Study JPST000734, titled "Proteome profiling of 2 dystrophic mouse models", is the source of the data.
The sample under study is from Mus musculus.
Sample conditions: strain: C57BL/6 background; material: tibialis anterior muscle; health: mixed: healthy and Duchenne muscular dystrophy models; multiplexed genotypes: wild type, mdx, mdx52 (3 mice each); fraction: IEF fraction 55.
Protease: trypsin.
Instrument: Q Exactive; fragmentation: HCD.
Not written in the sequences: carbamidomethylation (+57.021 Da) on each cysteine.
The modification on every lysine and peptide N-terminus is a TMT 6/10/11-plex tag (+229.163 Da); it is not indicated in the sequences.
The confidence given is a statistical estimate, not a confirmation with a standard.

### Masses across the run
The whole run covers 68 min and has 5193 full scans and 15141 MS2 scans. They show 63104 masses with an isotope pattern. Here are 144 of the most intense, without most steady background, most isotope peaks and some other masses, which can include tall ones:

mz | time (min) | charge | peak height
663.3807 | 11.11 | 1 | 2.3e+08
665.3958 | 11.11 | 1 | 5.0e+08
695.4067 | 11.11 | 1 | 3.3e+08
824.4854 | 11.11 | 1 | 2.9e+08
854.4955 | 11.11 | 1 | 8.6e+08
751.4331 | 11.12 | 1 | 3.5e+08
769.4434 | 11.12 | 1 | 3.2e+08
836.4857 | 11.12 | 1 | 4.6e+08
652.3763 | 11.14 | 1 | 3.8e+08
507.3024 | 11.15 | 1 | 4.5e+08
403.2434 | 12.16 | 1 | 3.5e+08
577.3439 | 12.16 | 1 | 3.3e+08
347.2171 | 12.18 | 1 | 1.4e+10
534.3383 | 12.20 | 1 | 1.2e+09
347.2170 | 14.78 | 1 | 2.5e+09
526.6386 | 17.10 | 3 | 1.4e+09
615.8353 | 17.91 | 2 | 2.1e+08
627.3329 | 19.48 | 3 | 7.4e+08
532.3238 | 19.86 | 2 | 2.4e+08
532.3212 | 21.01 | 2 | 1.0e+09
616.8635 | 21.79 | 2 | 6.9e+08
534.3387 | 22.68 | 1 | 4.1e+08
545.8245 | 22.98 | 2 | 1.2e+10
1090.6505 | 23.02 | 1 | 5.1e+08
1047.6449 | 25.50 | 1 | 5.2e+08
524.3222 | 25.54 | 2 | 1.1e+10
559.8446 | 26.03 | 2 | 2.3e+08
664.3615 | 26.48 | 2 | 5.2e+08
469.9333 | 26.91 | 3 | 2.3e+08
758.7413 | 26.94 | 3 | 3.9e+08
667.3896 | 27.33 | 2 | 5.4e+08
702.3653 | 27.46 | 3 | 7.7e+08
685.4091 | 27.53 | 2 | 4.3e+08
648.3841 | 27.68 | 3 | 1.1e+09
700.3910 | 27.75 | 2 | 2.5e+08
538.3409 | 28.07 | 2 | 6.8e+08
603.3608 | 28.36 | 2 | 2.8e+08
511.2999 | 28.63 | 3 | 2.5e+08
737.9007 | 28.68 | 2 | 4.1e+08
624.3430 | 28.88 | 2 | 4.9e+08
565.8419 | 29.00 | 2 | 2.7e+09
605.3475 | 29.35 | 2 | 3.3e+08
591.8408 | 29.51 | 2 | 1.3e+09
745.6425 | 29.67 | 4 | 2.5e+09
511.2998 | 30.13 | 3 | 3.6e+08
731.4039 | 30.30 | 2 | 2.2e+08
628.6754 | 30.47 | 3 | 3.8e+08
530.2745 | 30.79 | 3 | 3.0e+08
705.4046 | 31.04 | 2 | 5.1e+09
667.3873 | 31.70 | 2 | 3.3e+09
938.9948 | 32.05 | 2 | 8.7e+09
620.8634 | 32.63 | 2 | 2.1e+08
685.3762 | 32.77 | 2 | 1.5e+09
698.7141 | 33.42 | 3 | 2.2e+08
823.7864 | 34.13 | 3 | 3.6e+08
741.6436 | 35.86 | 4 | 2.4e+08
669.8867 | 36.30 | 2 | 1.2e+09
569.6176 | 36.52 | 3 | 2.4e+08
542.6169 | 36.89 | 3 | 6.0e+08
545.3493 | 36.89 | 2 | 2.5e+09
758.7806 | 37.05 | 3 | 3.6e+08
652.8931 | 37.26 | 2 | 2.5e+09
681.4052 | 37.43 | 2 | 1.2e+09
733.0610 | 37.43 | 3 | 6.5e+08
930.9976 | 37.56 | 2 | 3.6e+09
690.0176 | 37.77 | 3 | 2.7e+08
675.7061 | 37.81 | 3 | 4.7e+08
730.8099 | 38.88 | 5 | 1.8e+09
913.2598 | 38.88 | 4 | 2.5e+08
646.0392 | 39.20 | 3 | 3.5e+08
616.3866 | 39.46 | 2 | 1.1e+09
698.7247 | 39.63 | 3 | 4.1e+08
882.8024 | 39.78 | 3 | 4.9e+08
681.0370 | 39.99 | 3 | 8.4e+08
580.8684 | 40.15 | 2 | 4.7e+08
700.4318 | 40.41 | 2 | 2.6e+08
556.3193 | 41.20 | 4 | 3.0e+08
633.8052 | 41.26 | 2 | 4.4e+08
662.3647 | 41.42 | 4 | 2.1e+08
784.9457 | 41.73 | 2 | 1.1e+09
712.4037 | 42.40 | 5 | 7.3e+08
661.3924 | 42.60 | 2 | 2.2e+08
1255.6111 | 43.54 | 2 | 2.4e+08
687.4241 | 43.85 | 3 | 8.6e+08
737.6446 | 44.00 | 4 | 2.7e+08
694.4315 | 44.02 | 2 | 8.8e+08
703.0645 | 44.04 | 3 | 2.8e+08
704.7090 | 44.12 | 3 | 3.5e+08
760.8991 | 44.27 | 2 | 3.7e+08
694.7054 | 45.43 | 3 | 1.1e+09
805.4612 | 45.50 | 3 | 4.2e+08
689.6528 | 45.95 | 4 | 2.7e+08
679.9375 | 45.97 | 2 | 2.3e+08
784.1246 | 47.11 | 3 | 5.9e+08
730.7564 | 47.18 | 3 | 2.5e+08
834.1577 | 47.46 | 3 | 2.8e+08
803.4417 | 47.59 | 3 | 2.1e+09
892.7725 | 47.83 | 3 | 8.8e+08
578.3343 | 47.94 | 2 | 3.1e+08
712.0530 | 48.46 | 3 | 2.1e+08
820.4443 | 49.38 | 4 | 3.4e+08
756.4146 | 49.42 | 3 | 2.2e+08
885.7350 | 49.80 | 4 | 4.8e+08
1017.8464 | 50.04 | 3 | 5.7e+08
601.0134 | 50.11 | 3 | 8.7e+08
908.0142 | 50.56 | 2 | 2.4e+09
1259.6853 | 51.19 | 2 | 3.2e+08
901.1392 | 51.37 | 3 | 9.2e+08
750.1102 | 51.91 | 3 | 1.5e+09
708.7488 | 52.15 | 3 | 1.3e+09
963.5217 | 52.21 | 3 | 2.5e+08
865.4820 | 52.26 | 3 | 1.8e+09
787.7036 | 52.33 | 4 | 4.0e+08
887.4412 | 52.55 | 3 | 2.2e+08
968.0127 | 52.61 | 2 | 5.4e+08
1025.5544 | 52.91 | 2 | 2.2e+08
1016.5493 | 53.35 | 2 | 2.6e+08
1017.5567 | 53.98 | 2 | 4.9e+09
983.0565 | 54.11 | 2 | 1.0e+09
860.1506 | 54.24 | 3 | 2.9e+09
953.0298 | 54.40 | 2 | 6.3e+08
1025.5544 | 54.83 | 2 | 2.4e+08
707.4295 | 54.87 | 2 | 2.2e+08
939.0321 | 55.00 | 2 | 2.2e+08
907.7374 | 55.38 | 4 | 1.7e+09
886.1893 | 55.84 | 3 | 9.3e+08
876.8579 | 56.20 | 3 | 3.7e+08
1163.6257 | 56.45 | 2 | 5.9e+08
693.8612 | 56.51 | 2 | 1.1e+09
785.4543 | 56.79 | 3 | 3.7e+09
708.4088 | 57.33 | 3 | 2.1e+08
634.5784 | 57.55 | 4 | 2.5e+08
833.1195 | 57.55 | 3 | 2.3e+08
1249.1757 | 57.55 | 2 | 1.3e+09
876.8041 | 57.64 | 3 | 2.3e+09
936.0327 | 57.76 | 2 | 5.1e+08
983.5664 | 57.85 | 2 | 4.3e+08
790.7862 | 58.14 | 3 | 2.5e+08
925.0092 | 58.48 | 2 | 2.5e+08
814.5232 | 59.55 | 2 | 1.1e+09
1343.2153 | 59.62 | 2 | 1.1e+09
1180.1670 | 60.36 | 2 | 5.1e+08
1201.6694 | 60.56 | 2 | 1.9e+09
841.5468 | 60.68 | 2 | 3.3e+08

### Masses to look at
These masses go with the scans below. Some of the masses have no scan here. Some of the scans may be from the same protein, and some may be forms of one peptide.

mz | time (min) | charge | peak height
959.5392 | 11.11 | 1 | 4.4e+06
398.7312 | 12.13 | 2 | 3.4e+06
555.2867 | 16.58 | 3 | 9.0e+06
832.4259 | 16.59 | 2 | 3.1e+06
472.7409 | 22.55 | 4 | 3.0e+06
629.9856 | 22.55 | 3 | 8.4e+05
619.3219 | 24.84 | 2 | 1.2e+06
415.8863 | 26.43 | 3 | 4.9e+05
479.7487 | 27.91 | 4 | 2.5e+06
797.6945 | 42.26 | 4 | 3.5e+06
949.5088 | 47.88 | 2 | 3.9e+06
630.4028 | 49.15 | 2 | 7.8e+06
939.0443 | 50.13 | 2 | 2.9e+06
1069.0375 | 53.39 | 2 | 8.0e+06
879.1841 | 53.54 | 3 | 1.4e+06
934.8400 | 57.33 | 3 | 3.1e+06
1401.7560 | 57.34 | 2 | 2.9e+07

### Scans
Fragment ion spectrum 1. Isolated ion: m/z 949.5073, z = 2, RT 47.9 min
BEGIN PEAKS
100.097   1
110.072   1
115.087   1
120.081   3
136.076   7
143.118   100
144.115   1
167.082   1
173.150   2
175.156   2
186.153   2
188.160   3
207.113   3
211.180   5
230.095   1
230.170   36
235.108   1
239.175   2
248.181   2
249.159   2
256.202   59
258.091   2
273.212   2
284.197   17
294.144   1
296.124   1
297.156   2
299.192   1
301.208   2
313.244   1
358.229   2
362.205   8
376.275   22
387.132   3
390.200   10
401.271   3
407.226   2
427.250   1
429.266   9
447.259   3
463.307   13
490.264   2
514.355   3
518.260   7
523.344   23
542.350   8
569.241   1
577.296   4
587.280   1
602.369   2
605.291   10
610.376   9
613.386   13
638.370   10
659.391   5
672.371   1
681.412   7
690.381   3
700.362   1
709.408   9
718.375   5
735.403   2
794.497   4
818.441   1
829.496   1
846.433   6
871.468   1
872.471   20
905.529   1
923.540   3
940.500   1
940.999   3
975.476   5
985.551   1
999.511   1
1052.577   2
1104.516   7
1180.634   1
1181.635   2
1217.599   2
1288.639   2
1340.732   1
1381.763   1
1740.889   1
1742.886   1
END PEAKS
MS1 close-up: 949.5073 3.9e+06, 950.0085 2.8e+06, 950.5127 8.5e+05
Match: CQSLQEELAFSK (confidence 99%)
Peak annotations:
* 376.28 = y1
* 463.31 = y2
* 610.38 = y3
* 681.41 = y4
* 794.50 = y5
* 923.54 = y6
* 1052.58 = y7
* 1180.63 = y8
* 390.20 = b1
* 518.26 = b2
* 605.29 = b3
* 718.38 = b4
* 846.43 = b5
* 975.48 = b6
* 1104.52 = b7
* 1217.60 = b8
* 1288.64 = b9
* 905.53 = y6-H2O
* 587.28 = b3-H2O
* 700.36 = b4-H2O
* 362.21 = a1
* 490.26 = a2
* 577.30 = a3
* 690.38 = a4
* 818.44 = a5
* 940.50 = parent-H2O(2+)
* 941.00 = parent-NH3(2+)
* 120.08 = F immonium
* 230.17 = cleaved tag
* 1181.64 = y8 iso1

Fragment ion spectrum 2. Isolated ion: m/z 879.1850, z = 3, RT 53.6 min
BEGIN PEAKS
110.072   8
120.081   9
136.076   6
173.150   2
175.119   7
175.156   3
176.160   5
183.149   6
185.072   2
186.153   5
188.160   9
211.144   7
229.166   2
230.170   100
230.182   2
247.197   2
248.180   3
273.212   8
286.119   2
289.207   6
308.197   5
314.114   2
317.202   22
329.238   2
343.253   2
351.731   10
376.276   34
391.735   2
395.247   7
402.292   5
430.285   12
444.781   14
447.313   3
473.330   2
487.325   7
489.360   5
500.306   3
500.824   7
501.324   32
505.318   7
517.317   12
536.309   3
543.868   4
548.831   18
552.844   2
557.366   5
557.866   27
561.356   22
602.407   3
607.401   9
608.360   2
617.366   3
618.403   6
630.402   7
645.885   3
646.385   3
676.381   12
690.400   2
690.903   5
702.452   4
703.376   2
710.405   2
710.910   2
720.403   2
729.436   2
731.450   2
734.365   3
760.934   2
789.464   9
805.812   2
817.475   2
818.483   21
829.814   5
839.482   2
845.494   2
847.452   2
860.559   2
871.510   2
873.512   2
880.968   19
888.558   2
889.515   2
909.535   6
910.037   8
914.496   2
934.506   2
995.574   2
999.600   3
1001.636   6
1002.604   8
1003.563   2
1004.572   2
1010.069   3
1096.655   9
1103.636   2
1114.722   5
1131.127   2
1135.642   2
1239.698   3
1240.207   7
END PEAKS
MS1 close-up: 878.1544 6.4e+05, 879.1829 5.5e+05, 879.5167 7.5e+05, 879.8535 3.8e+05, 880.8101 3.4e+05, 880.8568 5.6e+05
Match: SISLTSALLTEKDAELEK (confidence 99%)
Peak annotations:
* 376.28 = y1
* 505.32 = y2
* 618.40 = y3
* 645.89 = y7(2+)
* 710.41 = y8(2+)
* 760.93 = y9(2+)
* 817.48 = y10(2+)
* 1103.64 = y16(2+)
* 317.20 = b1
* 430.29 = b2
* 517.32 = b3
* 630.40 = b4
* 731.45 = b5
* 818.48 = b6
* 889.52 = b7
* 1002.60 = b8
* 909.54 = b13(2+)
* 729.44 = y4-H2O
* 871.51 = b7-H2O
* 289.21 = a1
* 402.29 = a2
* 602.41 = a4
* 873.51 = parent-NH3(3+)
* 230.17 = cleaved tag
* 646.39 = y7(2+) iso1
* 710.91 = y8(2+) iso1
* 910.04 = b13(2+) iso1

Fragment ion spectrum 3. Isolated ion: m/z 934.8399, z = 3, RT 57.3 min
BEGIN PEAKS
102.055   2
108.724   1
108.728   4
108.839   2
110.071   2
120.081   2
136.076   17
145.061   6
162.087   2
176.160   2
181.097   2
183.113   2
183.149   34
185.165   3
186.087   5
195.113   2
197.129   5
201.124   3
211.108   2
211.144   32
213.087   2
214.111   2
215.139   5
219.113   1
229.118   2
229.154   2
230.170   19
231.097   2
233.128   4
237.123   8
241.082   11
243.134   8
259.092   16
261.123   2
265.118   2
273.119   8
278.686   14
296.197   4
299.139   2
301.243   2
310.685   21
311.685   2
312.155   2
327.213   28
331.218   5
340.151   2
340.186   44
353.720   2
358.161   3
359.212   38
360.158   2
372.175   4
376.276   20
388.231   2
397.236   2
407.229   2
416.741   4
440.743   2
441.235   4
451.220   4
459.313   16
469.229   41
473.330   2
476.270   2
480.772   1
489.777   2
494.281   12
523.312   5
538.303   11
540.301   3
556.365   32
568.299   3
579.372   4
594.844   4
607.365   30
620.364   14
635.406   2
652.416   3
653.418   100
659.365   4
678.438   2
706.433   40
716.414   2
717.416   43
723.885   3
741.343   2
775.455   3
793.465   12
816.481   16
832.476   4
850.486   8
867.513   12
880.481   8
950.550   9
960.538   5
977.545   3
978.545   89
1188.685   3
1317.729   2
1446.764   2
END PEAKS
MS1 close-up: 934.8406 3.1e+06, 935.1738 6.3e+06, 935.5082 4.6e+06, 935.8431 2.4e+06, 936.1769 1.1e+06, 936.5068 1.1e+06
Match: TYLVSGQPLEEVITYYPPM(ox)K (confidence 99%)
Peak annotations:
* 376.28 = y1
* 523.31 = y2
* 620.36 = y3
* 310.69 = y3(2+)
* 717.42 = y4
* 359.21 = y4(2+)
* 880.48 = y5
* 440.74 = y5(2+)
* 331.22 = b1
* 494.28 = b2
* 607.37 = b3
* 706.43 = b4
* 793.47 = b5
* 850.49 = b6
* 978.55 = b7
* 1188.69 = b9
* 1317.73 = b10
* 1446.76 = b11
* 459.31 = y2-CH4SO
* 556.37 = y3-CH4SO
* 278.69 = y3-CH4SO(2+)
* 653.42 = y4-CH4SO
* 327.21 = y4-CH4SO(2+)
* 816.48 = y5-CH4SO
* 476.27 = b2-H2O
* 775.46 = b5-H2O
* 832.48 = b6-H2O
* 960.54 = b7-H2O
* 579.37 = a3
* 678.44 = a4
* 950.55 = a7
* 273.12 = int. SGQ
* 340.15 = int. EEV-H2O
* 340.19 = int. PLE
* 358.16 = int. EEV
* 372.18 = int. LEE
* 469.23 = int. PLEE
* 568.30 = int. PLEEV
* 102.06 = E immonium
* 136.08 = Y immonium
* 230.17 = cleaved tag

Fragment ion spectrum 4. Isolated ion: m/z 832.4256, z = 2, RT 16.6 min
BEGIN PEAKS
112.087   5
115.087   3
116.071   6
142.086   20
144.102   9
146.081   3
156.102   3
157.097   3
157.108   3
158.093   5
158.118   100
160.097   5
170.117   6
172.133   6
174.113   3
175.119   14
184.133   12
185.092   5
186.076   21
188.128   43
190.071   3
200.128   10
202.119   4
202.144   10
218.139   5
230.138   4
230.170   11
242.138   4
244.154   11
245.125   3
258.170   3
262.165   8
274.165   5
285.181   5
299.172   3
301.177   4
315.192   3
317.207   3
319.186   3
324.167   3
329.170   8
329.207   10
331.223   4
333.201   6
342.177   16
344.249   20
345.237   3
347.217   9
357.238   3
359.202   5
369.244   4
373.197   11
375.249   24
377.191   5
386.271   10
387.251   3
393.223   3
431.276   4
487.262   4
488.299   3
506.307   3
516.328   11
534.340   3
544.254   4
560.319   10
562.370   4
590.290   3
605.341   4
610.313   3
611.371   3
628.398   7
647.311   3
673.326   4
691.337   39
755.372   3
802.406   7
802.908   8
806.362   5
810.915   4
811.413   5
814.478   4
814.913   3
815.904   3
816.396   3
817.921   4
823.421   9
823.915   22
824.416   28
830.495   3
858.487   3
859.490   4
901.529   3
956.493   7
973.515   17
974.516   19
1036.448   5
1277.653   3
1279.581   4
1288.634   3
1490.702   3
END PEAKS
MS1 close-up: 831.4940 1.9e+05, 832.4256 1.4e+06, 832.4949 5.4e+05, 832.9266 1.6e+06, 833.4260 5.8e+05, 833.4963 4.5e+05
Match: RLETEDTSGSPSR (confidence 99%)
Peak annotations:
* 175.12 = y1
* 359.20 = y3
* 590.29 = y6
* 691.34 = y7
* 806.36 = y8
* 1036.45 = y10
* 386.27 = b1
* 628.40 = b3
* 858.49 = b5
* 973.52 = b6
* 487.26 = b6(2+)
* 157.11 = y1-H2O
* 158.09 = y1-NH3
* 245.13 = y2-NH3
* 342.18 = y3-NH3
* 673.33 = y7-H2O
* 611.37 = b3-NH3
* 956.49 = b6-NH3
* 830.50 = a5
* 823.42 = parent-H2O(2+)
* 823.92 = parent-NH3(2+)
* 112.09 = R-NH3 immonium
* 230.17 = cleaved tag
* 824.42 = parent-NH3(2+) iso1
* 974.52 = b6 iso1

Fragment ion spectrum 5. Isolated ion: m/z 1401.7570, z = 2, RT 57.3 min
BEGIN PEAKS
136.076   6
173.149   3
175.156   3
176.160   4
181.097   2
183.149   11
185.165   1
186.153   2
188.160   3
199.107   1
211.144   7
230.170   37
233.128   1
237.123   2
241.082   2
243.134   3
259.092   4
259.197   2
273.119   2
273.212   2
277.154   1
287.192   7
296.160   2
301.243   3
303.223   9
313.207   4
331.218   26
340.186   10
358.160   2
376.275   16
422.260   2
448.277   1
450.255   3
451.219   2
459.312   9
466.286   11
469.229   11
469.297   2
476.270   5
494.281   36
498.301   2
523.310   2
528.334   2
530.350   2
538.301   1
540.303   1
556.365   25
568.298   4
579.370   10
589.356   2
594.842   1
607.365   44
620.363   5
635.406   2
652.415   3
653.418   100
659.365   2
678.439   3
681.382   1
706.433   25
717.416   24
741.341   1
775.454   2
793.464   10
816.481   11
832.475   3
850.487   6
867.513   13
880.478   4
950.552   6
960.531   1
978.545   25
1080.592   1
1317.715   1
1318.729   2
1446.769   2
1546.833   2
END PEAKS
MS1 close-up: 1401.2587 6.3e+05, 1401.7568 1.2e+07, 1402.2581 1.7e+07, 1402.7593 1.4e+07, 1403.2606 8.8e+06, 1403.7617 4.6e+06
Same neutral mass as scan 3, at another charge and at about the same time. The peaks in common include scan 3's b7, b10, b11, y1, y2, y3, y4 and y5.
Match: TYLVSGQPLEEVITYYPPM(ox)K (confidence 99%)
Peak annotations:
* 376.28 = y1
* 523.31 = y2
* 620.36 = y3
* 717.42 = y4
* 880.48 = y5
* 331.22 = b1
* 494.28 = b2
* 607.37 = b3
* 706.43 = b4
* 793.46 = b5
* 850.49 = b6
* 978.55 = b7
* 1317.72 = b10
* 1446.77 = b11
* 459.31 = y2-CH4SO
* 556.37 = y3-CH4SO
* 653.42 = y4-CH4SO
* 816.48 = y5-CH4SO
* 1080.59 = y7-CH4SO
* 476.27 = b2-H2O
* 589.36 = b3-H2O
* 775.45 = b5-H2O
* 832.48 = b6-H2O
* 960.53 = b7-H2O
* 303.22 = a1
* 466.29 = a2
* 579.37 = a3
* 678.44 = a4
* 950.55 = a7
* 183.15 = int. PL-CO
* 211.14 = int. PL
* 241.08 = int. EE-H2O
* 243.13 = int. LE
* 259.09 = int. EE
* 273.12 = int. SGQ
* 277.15 = int. YL
* 340.19 = int. PLE
* 358.16 = int. EEV
* 469.23 = int. PLEE
* 568.30 = int. PLEEV
* 681.38 = int. PLEEVI
* 136.08 = Y immonium
* 230.17 = cleaved tag
* 1318.73 = b10 iso1

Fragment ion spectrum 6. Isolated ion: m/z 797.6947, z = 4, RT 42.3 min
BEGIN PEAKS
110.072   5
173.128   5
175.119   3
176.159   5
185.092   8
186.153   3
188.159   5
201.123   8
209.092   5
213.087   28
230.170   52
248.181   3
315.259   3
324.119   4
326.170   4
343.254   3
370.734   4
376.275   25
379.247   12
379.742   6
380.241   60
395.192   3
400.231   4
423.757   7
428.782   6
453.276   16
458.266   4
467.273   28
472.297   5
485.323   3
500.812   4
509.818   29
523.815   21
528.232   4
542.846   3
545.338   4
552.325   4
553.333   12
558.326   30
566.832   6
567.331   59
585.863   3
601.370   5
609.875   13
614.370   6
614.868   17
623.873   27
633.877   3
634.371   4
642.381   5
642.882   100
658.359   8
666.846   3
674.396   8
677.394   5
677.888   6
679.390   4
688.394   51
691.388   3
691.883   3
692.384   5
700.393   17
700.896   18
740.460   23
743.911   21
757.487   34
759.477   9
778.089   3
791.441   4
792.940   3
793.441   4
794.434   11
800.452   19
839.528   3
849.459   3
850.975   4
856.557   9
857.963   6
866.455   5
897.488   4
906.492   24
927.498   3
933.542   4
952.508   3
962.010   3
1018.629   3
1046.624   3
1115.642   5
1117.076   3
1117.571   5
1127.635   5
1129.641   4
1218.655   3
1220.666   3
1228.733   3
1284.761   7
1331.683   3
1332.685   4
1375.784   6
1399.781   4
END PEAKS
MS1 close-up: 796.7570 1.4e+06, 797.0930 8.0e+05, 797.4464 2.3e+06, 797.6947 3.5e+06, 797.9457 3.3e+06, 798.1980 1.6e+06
Match: GKDSSISLEPDLSN(deam)GGSNIVPQRK with an M+1 precursor (confidence 90%)
Peak annotations:
* 376.28 = y1
* 757.49 = y4
* 379.25 = y4(2+)
* 856.56 = y5
* 428.78 = y5(2+)
* 485.32 = y6(2+)
* 585.86 = y8(2+)
* 614.37 = y9(2+)
* 1284.76 = y10
* 642.88 = y10(2+)
* 1399.78 = y11
* 700.39 = y11(2+)
* 743.91 = y12(2+)
* 800.45 = y13(2+)
* 857.96 = y14(2+)
* 906.49 = y15(2+)
* 759.48 = b3
* 380.24 = b3(2+)
* 423.76 = b4(2+)
* 933.54 = b5
* 467.27 = b5(2+)
* 1046.62 = b6
* 523.82 = b6(2+)
* 567.33 = b7(2+)
* 623.87 = b8(2+)
* 1375.78 = b9
* 688.39 = b9(2+)
* 794.43 = b11(2+)
* 850.98 = b12(2+)
* 740.46 = y4-NH3
* 370.73 = y4-NH3(2+)
* 839.53 = y5-NH3
* 633.88 = y10-H2O(2+)
* 634.37 = y10-NH3(2+)
* 691.39 = y11-H2O(2+)
* 691.88 = y11-NH3(2+)
* 791.44 = y13-H2O(2+)
* 849.46 = y14-NH3(2+)
* 897.49 = y15-H2O(2+)
* 962.01 = y16-H2O(2+)
* 458.27 = b5-H2O(2+)
* 1115.64 = b7-H2O
* 558.33 = b7-H2O(2+)
* 1228.73 = b8-H2O
* 614.87 = b8-H2O(2+)
* 679.39 = b9-H2O(2+)
* 1018.63 = a6
* 792.94 = parent-H2O(4+)
* 173.13 = int. SI-CO
* 185.09 = int. PD-CO
* 201.12 = int. SI
* 213.09 = int. PD
* 326.17 = int. PDL
* 528.23 = int. PDLSN(deam)
* 230.17 = cleaved tag
* 692.38 = y11-NH3(2+) iso1
* 700.90 = y11(2+) iso1

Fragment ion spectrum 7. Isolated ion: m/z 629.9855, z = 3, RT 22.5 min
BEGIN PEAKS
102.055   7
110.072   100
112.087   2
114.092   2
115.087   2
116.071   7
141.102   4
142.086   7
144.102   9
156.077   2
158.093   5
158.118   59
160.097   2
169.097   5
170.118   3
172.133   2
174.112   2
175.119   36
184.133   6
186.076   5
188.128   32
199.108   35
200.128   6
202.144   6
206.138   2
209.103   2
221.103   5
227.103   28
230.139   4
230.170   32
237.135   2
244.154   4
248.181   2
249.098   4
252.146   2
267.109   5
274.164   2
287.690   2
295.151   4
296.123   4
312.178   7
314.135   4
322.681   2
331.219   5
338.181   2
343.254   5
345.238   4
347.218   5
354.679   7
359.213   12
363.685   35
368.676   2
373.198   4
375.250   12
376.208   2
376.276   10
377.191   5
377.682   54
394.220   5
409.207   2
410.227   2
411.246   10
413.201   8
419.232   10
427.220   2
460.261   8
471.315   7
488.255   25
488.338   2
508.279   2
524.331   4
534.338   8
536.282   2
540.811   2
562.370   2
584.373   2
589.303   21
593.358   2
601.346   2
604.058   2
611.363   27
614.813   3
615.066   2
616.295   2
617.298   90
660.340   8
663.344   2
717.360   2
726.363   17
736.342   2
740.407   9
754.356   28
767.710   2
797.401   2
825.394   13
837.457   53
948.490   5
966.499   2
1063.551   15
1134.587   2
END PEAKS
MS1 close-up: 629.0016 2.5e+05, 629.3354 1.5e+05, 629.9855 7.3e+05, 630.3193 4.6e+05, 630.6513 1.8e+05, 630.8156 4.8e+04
Match: EEEHAPEPESIVHR (confidence 99%)
Peak annotations:
* 175.12 = y1
* 312.18 = y2
* 411.25 = y3
* 524.33 = y4
* 611.36 = y5
* 740.41 = y6
* 837.46 = y7
* 419.23 = y7(2+)
* 966.50 = y8
* 1063.55 = y9
* 1134.59 = y10
* 359.21 = b1
* 488.26 = b2
* 617.30 = b3
* 754.36 = b4
* 377.68 = b4(2+)
* 825.39 = b5
* 413.20 = b5(2+)
* 158.09 = y1-NH3
* 295.15 = y2-NH3
* 394.22 = y3-NH3
* 410.23 = y7-H2O(2+)
* 948.49 = y8-H2O
* 736.34 = b4-H2O
* 368.68 = b4-H2O(2+)
* 331.22 = a1
* 460.26 = a2
* 589.30 = a3
* 726.36 = a4
* 797.40 = a5
* 141.10 = int. AP-CO
* 169.10 = int. AP
* 199.11 = int. PE-CO
* 209.10 = int. HA
* 227.10 = int. PE
* 237.14 = int. VH
* 249.10 = int. EH-H2O
* 267.11 = int. EH
* 296.12 = int. PES-H2O
* 314.14 = int. PES
* 427.22 = int. PESI
* 663.34 = int. PESIVH
* 102.06 = E immonium
* 110.07 = H immonium
* 112.09 = R-NH3 immonium
* 230.17 = cleaved tag

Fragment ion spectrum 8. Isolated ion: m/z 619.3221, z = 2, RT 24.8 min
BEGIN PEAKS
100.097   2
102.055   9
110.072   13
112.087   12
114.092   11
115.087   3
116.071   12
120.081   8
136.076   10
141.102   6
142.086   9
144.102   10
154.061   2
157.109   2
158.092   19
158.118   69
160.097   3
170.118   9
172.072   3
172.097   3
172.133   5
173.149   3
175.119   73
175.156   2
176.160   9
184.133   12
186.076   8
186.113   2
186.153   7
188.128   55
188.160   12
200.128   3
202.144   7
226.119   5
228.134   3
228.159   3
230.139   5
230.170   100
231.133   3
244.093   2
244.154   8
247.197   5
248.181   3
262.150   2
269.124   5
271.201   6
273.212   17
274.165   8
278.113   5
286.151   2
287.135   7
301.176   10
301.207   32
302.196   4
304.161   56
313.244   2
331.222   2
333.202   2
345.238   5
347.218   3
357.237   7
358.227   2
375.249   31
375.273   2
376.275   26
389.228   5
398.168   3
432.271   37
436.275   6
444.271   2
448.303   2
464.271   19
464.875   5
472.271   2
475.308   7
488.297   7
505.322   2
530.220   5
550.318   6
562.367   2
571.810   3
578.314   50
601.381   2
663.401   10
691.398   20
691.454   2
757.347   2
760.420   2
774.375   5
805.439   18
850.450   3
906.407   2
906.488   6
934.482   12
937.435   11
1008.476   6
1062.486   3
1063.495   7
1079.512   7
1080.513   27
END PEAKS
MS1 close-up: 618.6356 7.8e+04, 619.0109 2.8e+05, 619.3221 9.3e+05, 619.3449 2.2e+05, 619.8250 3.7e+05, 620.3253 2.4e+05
Match: AYNLNEER (confidence 99%)
Peak annotations:
* 175.12 = y1
* 304.16 = y2
* 774.38 = y6
* 937.44 = y7
* 301.21 = b1
* 464.27 = b2
* 578.31 = b3
* 691.40 = b4
* 805.44 = b5
* 934.48 = b6
* 157.11 = y1-H2O
* 158.09 = y1-NH3
* 286.15 = y2-H2O
* 287.14 = y2-NH3
* 530.22 = y4-NH3
* 757.35 = y6-NH3
* 273.21 = a1
* 436.28 = a2
* 550.32 = a3
* 663.40 = a4
* 906.49 = a6
* 102.06 = E immonium
* 112.09 = R-NH3 immonium
* 136.08 = Y immonium
* 230.17 = cleaved tag

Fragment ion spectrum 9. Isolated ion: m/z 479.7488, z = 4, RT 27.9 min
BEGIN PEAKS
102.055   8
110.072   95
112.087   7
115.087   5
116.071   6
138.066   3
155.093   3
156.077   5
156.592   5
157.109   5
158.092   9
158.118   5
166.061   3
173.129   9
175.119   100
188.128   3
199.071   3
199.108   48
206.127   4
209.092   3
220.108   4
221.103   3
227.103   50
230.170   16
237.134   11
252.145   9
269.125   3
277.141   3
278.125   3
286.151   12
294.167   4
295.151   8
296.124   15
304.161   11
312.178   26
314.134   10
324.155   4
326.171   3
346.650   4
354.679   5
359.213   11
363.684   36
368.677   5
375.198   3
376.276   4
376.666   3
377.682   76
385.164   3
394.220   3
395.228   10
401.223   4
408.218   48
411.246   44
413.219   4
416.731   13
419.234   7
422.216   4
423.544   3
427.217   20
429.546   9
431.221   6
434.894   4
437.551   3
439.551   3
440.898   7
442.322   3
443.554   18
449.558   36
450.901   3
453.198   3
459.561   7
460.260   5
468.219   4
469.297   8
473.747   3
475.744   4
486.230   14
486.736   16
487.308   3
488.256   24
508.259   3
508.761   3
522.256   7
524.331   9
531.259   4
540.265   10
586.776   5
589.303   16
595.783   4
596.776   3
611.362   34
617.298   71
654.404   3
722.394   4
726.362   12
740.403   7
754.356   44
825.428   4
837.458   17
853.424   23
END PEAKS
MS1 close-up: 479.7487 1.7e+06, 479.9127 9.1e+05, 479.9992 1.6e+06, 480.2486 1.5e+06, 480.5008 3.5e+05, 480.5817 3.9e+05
Match: EEEHVPEPESIVHR (confidence 99%)
Peak annotations:
* 175.12 = y1
* 312.18 = y2
* 156.59 = y2(2+)
* 411.25 = y3
* 206.13 = y3(2+)
* 524.33 = y4
* 611.36 = y5
* 740.40 = y6
* 837.46 = y7
* 419.23 = y7(2+)
* 359.21 = b1
* 488.26 = b2
* 617.30 = b3
* 754.36 = b4
* 377.68 = b4(2+)
* 853.42 = b5
* 427.22 = b5(2+)
* 475.74 = b6(2+)
* 540.27 = b7(2+)
* 157.11 = y1-H2O
* 158.09 = y1-NH3
* 294.17 = y2-H2O
* 295.15 = y2-NH3
* 394.22 = y3-NH3
* 722.39 = y6-H2O
* 368.68 = b4-H2O(2+)
* 531.26 = b7-H2O(2+)
* 460.26 = a2
* 589.30 = a3
* 726.36 = a4
* 825.43 = a5
* 199.11 = int. PE-CO
* 209.09 = int. PE-H2O
* 227.10 = int. PE
* 237.13 = int. HV
* 296.12 = int. PES-H2O
* 314.13 = int. PES
* 324.16 = int. PEP
* 326.17 = int. VPE
* 453.20 = int. PEPE
* 102.06 = E immonium
* 110.07 = H immonium
* 112.09 = R-NH3 immonium
* 230.17 = cleaved tag

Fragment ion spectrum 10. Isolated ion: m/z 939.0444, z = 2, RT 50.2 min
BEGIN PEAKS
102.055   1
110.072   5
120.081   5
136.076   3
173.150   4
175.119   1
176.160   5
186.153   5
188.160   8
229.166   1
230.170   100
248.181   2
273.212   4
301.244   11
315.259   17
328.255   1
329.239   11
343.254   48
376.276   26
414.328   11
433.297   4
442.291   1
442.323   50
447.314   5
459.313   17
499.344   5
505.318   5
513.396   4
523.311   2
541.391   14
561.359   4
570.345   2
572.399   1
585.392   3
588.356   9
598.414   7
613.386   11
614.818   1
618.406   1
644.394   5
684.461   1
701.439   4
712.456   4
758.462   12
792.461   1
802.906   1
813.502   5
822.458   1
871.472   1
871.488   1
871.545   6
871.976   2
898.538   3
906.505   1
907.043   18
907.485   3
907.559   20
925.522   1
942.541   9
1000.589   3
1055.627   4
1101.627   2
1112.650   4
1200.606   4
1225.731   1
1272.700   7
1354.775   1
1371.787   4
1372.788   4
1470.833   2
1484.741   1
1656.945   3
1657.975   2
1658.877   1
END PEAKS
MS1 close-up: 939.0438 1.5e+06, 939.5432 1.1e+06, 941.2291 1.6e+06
Match: LVVGNTEIGIEM(ox)K (confidence 99%)
Peak annotations:
* 376.28 = y1
* 523.31 = y2
* 822.46 = y5
* 343.25 = b1
* 442.32 = b2
* 541.39 = b3
* 598.41 = b4
* 712.46 = b5
* 813.50 = b6
* 942.54 = b7
* 1055.63 = b8
* 1112.65 = b9
* 1225.73 = b10
* 1354.78 = b11
* 459.31 = y2-CH4SO
* 588.36 = y3-CH4SO
* 701.44 = y4-CH4SO
* 758.46 = y5-CH4SO
* 871.55 = y6-CH4SO
* 1000.59 = y7-CH4SO
* 1101.63 = y8-CH4SO
* 1272.70 = y10-CH4SO
* 1470.83 = y12-CH4SO
* 925.52 = b7-NH3
* 315.26 = a1
* 414.33 = a2
* 513.40 = a3
* 684.46 = a5
* 907.04 = parent-CH4SO(2+)
* 102.06 = E immonium
* 230.17 = cleaved tag

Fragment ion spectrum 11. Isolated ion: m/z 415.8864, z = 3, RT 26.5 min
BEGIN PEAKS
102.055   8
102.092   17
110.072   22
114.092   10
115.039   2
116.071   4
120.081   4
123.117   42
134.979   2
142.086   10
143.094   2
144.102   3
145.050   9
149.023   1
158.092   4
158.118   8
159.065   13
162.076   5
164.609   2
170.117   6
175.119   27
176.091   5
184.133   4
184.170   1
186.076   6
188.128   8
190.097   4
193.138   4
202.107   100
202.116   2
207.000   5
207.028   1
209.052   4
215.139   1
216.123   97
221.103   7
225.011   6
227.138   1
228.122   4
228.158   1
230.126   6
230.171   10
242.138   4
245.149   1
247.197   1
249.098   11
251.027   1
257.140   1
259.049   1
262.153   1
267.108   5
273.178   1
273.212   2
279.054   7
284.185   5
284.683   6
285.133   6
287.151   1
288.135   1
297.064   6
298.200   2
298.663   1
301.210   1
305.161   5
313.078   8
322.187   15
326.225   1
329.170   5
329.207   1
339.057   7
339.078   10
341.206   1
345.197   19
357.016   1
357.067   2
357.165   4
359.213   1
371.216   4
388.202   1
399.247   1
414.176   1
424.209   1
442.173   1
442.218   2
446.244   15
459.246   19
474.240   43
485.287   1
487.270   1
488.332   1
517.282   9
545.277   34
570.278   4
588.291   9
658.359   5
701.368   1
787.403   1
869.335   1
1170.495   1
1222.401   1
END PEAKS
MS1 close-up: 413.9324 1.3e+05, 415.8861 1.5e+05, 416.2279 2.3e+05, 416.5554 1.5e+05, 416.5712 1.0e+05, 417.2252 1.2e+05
Match: DEAIEHFR (confidence 99%)
Peak annotations:
* 175.12 = y1
* 322.19 = y2
* 459.25 = y3
* 230.13 = y3(2+)
* 588.29 = y4
* 701.37 = y5
* 345.20 = b1
* 474.24 = b2
* 545.28 = b3
* 658.36 = b4
* 787.40 = b5
* 158.09 = y1-NH3
* 305.16 = y2-NH3
* 442.22 = y3-NH3
* 570.28 = y4-H2O
* 446.24 = a2
* 517.28 = a3
* 414.18 = int. EHF
* 102.06 = E immonium
* 110.07 = H immonium
* 120.08 = F immonium
* 230.17 = cleaved tag

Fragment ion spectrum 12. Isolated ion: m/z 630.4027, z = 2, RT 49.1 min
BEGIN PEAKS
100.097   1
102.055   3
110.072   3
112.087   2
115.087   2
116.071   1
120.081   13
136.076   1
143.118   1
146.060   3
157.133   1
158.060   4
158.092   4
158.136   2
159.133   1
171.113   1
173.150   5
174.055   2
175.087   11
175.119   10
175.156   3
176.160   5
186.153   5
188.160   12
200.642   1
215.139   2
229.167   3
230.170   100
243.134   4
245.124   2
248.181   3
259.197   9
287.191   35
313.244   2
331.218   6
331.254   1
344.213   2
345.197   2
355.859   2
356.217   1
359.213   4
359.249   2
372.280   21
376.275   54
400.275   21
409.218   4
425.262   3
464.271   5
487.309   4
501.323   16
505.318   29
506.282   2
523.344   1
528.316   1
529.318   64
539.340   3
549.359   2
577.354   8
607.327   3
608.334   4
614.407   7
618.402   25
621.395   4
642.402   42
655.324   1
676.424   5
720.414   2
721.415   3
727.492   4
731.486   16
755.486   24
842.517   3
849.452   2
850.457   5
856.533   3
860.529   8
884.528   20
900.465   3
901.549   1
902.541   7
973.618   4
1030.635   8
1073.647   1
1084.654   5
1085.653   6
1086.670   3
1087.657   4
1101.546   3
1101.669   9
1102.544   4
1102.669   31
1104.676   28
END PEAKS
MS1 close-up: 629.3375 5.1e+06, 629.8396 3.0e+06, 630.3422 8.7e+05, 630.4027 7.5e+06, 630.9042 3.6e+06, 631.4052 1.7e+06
Match: GLELLEK (confidence 99%)
Peak annotations:
* 376.28 = y1
* 505.32 = y2
* 618.40 = y3
* 731.49 = y4
* 860.53 = y5
* 973.62 = y6
* 487.31 = y6(2+)
* 287.19 = b1
* 400.28 = b2
* 529.32 = b3
* 642.40 = b4
* 755.49 = b5
* 884.53 = b6
* 359.25 = y1-NH3
* 842.52 = y5-H2O
* 259.20 = a1
* 372.28 = a2
* 501.32 = a3
* 614.41 = a4
* 727.49 = a5
* 856.53 = a6
* 621.40 = parent-H2O(2+)
* 215.14 = int. LE-CO
* 243.13 = int. LE
* 356.22 = int. LEL
* 102.06 = E immonium
* 230.17 = cleaved tag
Looks chimeric with: EFTLEFSR, charge 2, m/z 629.34; its peaks: y1 175.12, y3 409.22, b2 506.28, b3 607.33, b4 720.41, b5 849.45

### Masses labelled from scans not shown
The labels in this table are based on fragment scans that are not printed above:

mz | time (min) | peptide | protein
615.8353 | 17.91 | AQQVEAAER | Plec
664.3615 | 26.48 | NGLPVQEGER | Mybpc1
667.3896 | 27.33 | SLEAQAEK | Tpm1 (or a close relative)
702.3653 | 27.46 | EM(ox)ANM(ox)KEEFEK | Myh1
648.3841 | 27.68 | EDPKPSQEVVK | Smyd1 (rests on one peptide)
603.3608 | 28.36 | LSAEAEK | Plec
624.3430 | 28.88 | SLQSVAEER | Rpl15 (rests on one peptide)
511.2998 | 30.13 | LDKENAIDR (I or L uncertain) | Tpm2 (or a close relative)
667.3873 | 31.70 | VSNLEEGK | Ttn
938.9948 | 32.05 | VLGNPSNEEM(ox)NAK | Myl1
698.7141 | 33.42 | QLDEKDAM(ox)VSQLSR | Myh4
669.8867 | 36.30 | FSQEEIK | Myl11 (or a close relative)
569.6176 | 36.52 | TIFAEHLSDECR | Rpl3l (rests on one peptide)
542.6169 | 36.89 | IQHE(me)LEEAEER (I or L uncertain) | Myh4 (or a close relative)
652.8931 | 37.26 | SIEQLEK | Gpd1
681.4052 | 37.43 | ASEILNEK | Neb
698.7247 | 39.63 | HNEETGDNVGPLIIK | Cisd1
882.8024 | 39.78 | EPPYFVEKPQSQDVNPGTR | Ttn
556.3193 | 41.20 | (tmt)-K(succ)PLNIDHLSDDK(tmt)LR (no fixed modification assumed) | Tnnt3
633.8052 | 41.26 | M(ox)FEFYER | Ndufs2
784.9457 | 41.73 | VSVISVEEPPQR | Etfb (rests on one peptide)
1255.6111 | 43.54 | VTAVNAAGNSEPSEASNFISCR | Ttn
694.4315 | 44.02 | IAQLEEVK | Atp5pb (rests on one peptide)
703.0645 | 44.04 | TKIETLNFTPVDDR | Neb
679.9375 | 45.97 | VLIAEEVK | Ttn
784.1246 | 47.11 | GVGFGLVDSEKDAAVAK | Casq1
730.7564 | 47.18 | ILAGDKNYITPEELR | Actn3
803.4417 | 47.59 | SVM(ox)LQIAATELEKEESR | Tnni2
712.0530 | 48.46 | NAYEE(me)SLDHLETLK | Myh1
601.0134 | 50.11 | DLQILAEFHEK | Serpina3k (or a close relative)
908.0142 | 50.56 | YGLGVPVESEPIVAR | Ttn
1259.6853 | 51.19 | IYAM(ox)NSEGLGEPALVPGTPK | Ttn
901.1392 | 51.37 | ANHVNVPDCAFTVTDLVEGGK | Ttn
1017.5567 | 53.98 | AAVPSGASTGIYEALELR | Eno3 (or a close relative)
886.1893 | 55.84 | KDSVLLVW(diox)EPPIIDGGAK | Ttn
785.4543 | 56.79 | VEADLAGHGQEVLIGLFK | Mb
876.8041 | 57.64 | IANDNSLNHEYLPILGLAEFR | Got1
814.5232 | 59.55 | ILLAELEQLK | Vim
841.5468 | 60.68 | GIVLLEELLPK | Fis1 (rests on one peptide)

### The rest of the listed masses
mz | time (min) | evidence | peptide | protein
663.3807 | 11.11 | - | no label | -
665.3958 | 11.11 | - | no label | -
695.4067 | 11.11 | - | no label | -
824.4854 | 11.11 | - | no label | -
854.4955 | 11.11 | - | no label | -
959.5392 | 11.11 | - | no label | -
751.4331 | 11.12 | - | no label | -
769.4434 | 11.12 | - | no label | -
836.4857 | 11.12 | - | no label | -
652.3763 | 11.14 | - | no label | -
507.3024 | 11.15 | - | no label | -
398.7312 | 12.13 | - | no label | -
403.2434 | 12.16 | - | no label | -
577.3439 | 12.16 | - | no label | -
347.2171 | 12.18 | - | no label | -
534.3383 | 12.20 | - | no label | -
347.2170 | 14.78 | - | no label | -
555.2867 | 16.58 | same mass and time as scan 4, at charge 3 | RLETEDTSGSPSR | Lmnb2
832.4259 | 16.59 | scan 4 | RLETEDTSGSPSR | Lmnb2
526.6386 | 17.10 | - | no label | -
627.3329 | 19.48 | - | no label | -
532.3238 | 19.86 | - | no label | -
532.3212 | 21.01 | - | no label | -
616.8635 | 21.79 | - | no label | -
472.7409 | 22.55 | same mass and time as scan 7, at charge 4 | EEEHAPEPESIVHR | Cmya5
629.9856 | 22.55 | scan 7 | EEEHAPEPESIVHR | Cmya5
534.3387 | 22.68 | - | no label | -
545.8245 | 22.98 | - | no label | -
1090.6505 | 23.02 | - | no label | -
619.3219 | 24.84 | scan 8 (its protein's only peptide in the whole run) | AYNLNEER | Ctla2a (rests on one peptide)
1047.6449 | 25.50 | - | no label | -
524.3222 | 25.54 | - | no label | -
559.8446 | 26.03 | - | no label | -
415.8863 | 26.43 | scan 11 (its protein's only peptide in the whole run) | DEAIEHFR | Ndufaf1 (rests on one peptide)
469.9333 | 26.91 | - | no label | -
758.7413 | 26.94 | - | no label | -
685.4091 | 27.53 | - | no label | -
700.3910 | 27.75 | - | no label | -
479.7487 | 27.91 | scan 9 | EEEHVPEPESIVHR | Cmya5
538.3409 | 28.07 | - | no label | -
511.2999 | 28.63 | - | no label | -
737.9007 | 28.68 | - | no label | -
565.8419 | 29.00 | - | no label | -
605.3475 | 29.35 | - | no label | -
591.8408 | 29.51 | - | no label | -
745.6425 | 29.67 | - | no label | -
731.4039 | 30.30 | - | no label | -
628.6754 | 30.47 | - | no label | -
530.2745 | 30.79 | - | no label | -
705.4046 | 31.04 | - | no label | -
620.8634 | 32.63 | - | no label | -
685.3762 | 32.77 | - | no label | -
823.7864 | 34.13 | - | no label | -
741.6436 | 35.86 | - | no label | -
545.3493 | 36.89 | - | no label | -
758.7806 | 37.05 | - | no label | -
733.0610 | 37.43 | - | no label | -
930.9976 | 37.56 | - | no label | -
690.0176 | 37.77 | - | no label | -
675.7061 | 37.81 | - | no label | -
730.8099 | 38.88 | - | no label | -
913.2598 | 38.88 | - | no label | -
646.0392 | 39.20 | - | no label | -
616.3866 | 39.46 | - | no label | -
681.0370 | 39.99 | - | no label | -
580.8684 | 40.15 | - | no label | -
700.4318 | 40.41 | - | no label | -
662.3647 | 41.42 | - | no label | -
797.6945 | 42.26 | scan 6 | GKDSSISLEPDLSN(deam)GGSNIVPQRK with an M+1 precursor | Cmya5
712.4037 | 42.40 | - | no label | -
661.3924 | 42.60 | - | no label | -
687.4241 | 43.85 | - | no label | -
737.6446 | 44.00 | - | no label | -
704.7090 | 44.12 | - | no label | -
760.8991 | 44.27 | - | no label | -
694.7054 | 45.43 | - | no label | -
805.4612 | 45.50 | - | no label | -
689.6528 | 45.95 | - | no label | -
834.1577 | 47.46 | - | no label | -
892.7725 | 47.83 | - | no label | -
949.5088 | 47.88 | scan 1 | CQSLQEELAFSK | Lmnb2
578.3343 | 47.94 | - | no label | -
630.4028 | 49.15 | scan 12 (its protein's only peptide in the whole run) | GLELLEK | Igbp1 (rests on one peptide)
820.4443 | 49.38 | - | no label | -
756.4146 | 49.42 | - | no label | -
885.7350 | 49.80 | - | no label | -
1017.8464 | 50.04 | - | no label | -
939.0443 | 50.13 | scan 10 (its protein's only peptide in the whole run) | LVVGNTEIGIEM(ox)K | Xdh (rests on one peptide)
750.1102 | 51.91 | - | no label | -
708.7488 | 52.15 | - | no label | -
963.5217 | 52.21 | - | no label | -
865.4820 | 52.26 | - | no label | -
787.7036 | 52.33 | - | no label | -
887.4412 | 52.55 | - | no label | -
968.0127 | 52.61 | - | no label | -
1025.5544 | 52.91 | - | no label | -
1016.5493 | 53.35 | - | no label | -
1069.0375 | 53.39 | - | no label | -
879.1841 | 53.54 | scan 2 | SISLTSALLTEKDAELEK | Clip1
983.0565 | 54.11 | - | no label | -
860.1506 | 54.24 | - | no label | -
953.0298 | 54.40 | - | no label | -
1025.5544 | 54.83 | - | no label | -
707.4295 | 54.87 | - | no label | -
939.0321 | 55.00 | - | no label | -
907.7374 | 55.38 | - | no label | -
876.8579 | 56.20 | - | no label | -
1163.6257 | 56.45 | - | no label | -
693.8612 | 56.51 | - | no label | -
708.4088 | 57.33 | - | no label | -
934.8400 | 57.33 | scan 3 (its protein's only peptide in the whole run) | TYLVSGQPLEEVITYYPPM(ox)K | Ptges2 (rests on one peptide)
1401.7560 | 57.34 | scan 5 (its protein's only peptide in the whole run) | TYLVSGQPLEEVITYYPPM(ox)K | Ptges2 (rests on one peptide)
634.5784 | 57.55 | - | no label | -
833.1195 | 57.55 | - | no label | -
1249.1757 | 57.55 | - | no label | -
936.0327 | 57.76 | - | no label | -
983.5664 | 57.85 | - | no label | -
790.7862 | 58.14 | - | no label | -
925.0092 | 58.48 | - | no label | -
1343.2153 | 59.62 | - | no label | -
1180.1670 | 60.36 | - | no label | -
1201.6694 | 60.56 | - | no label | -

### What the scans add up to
- Scans 1 and 4: 2 peptides of Lamin-B2 (Lmnb2, P21619). These scans cover residues 190-201 and 418-430 of its 596 residues.
- Scans 6, 7 and 9: 3 peptides of Cardiomyopathy-associated protein 5 (Cmya5, E9QLJ0). These scans cover residues 262-285, 543-556 and 633-646 of its 3676 residues.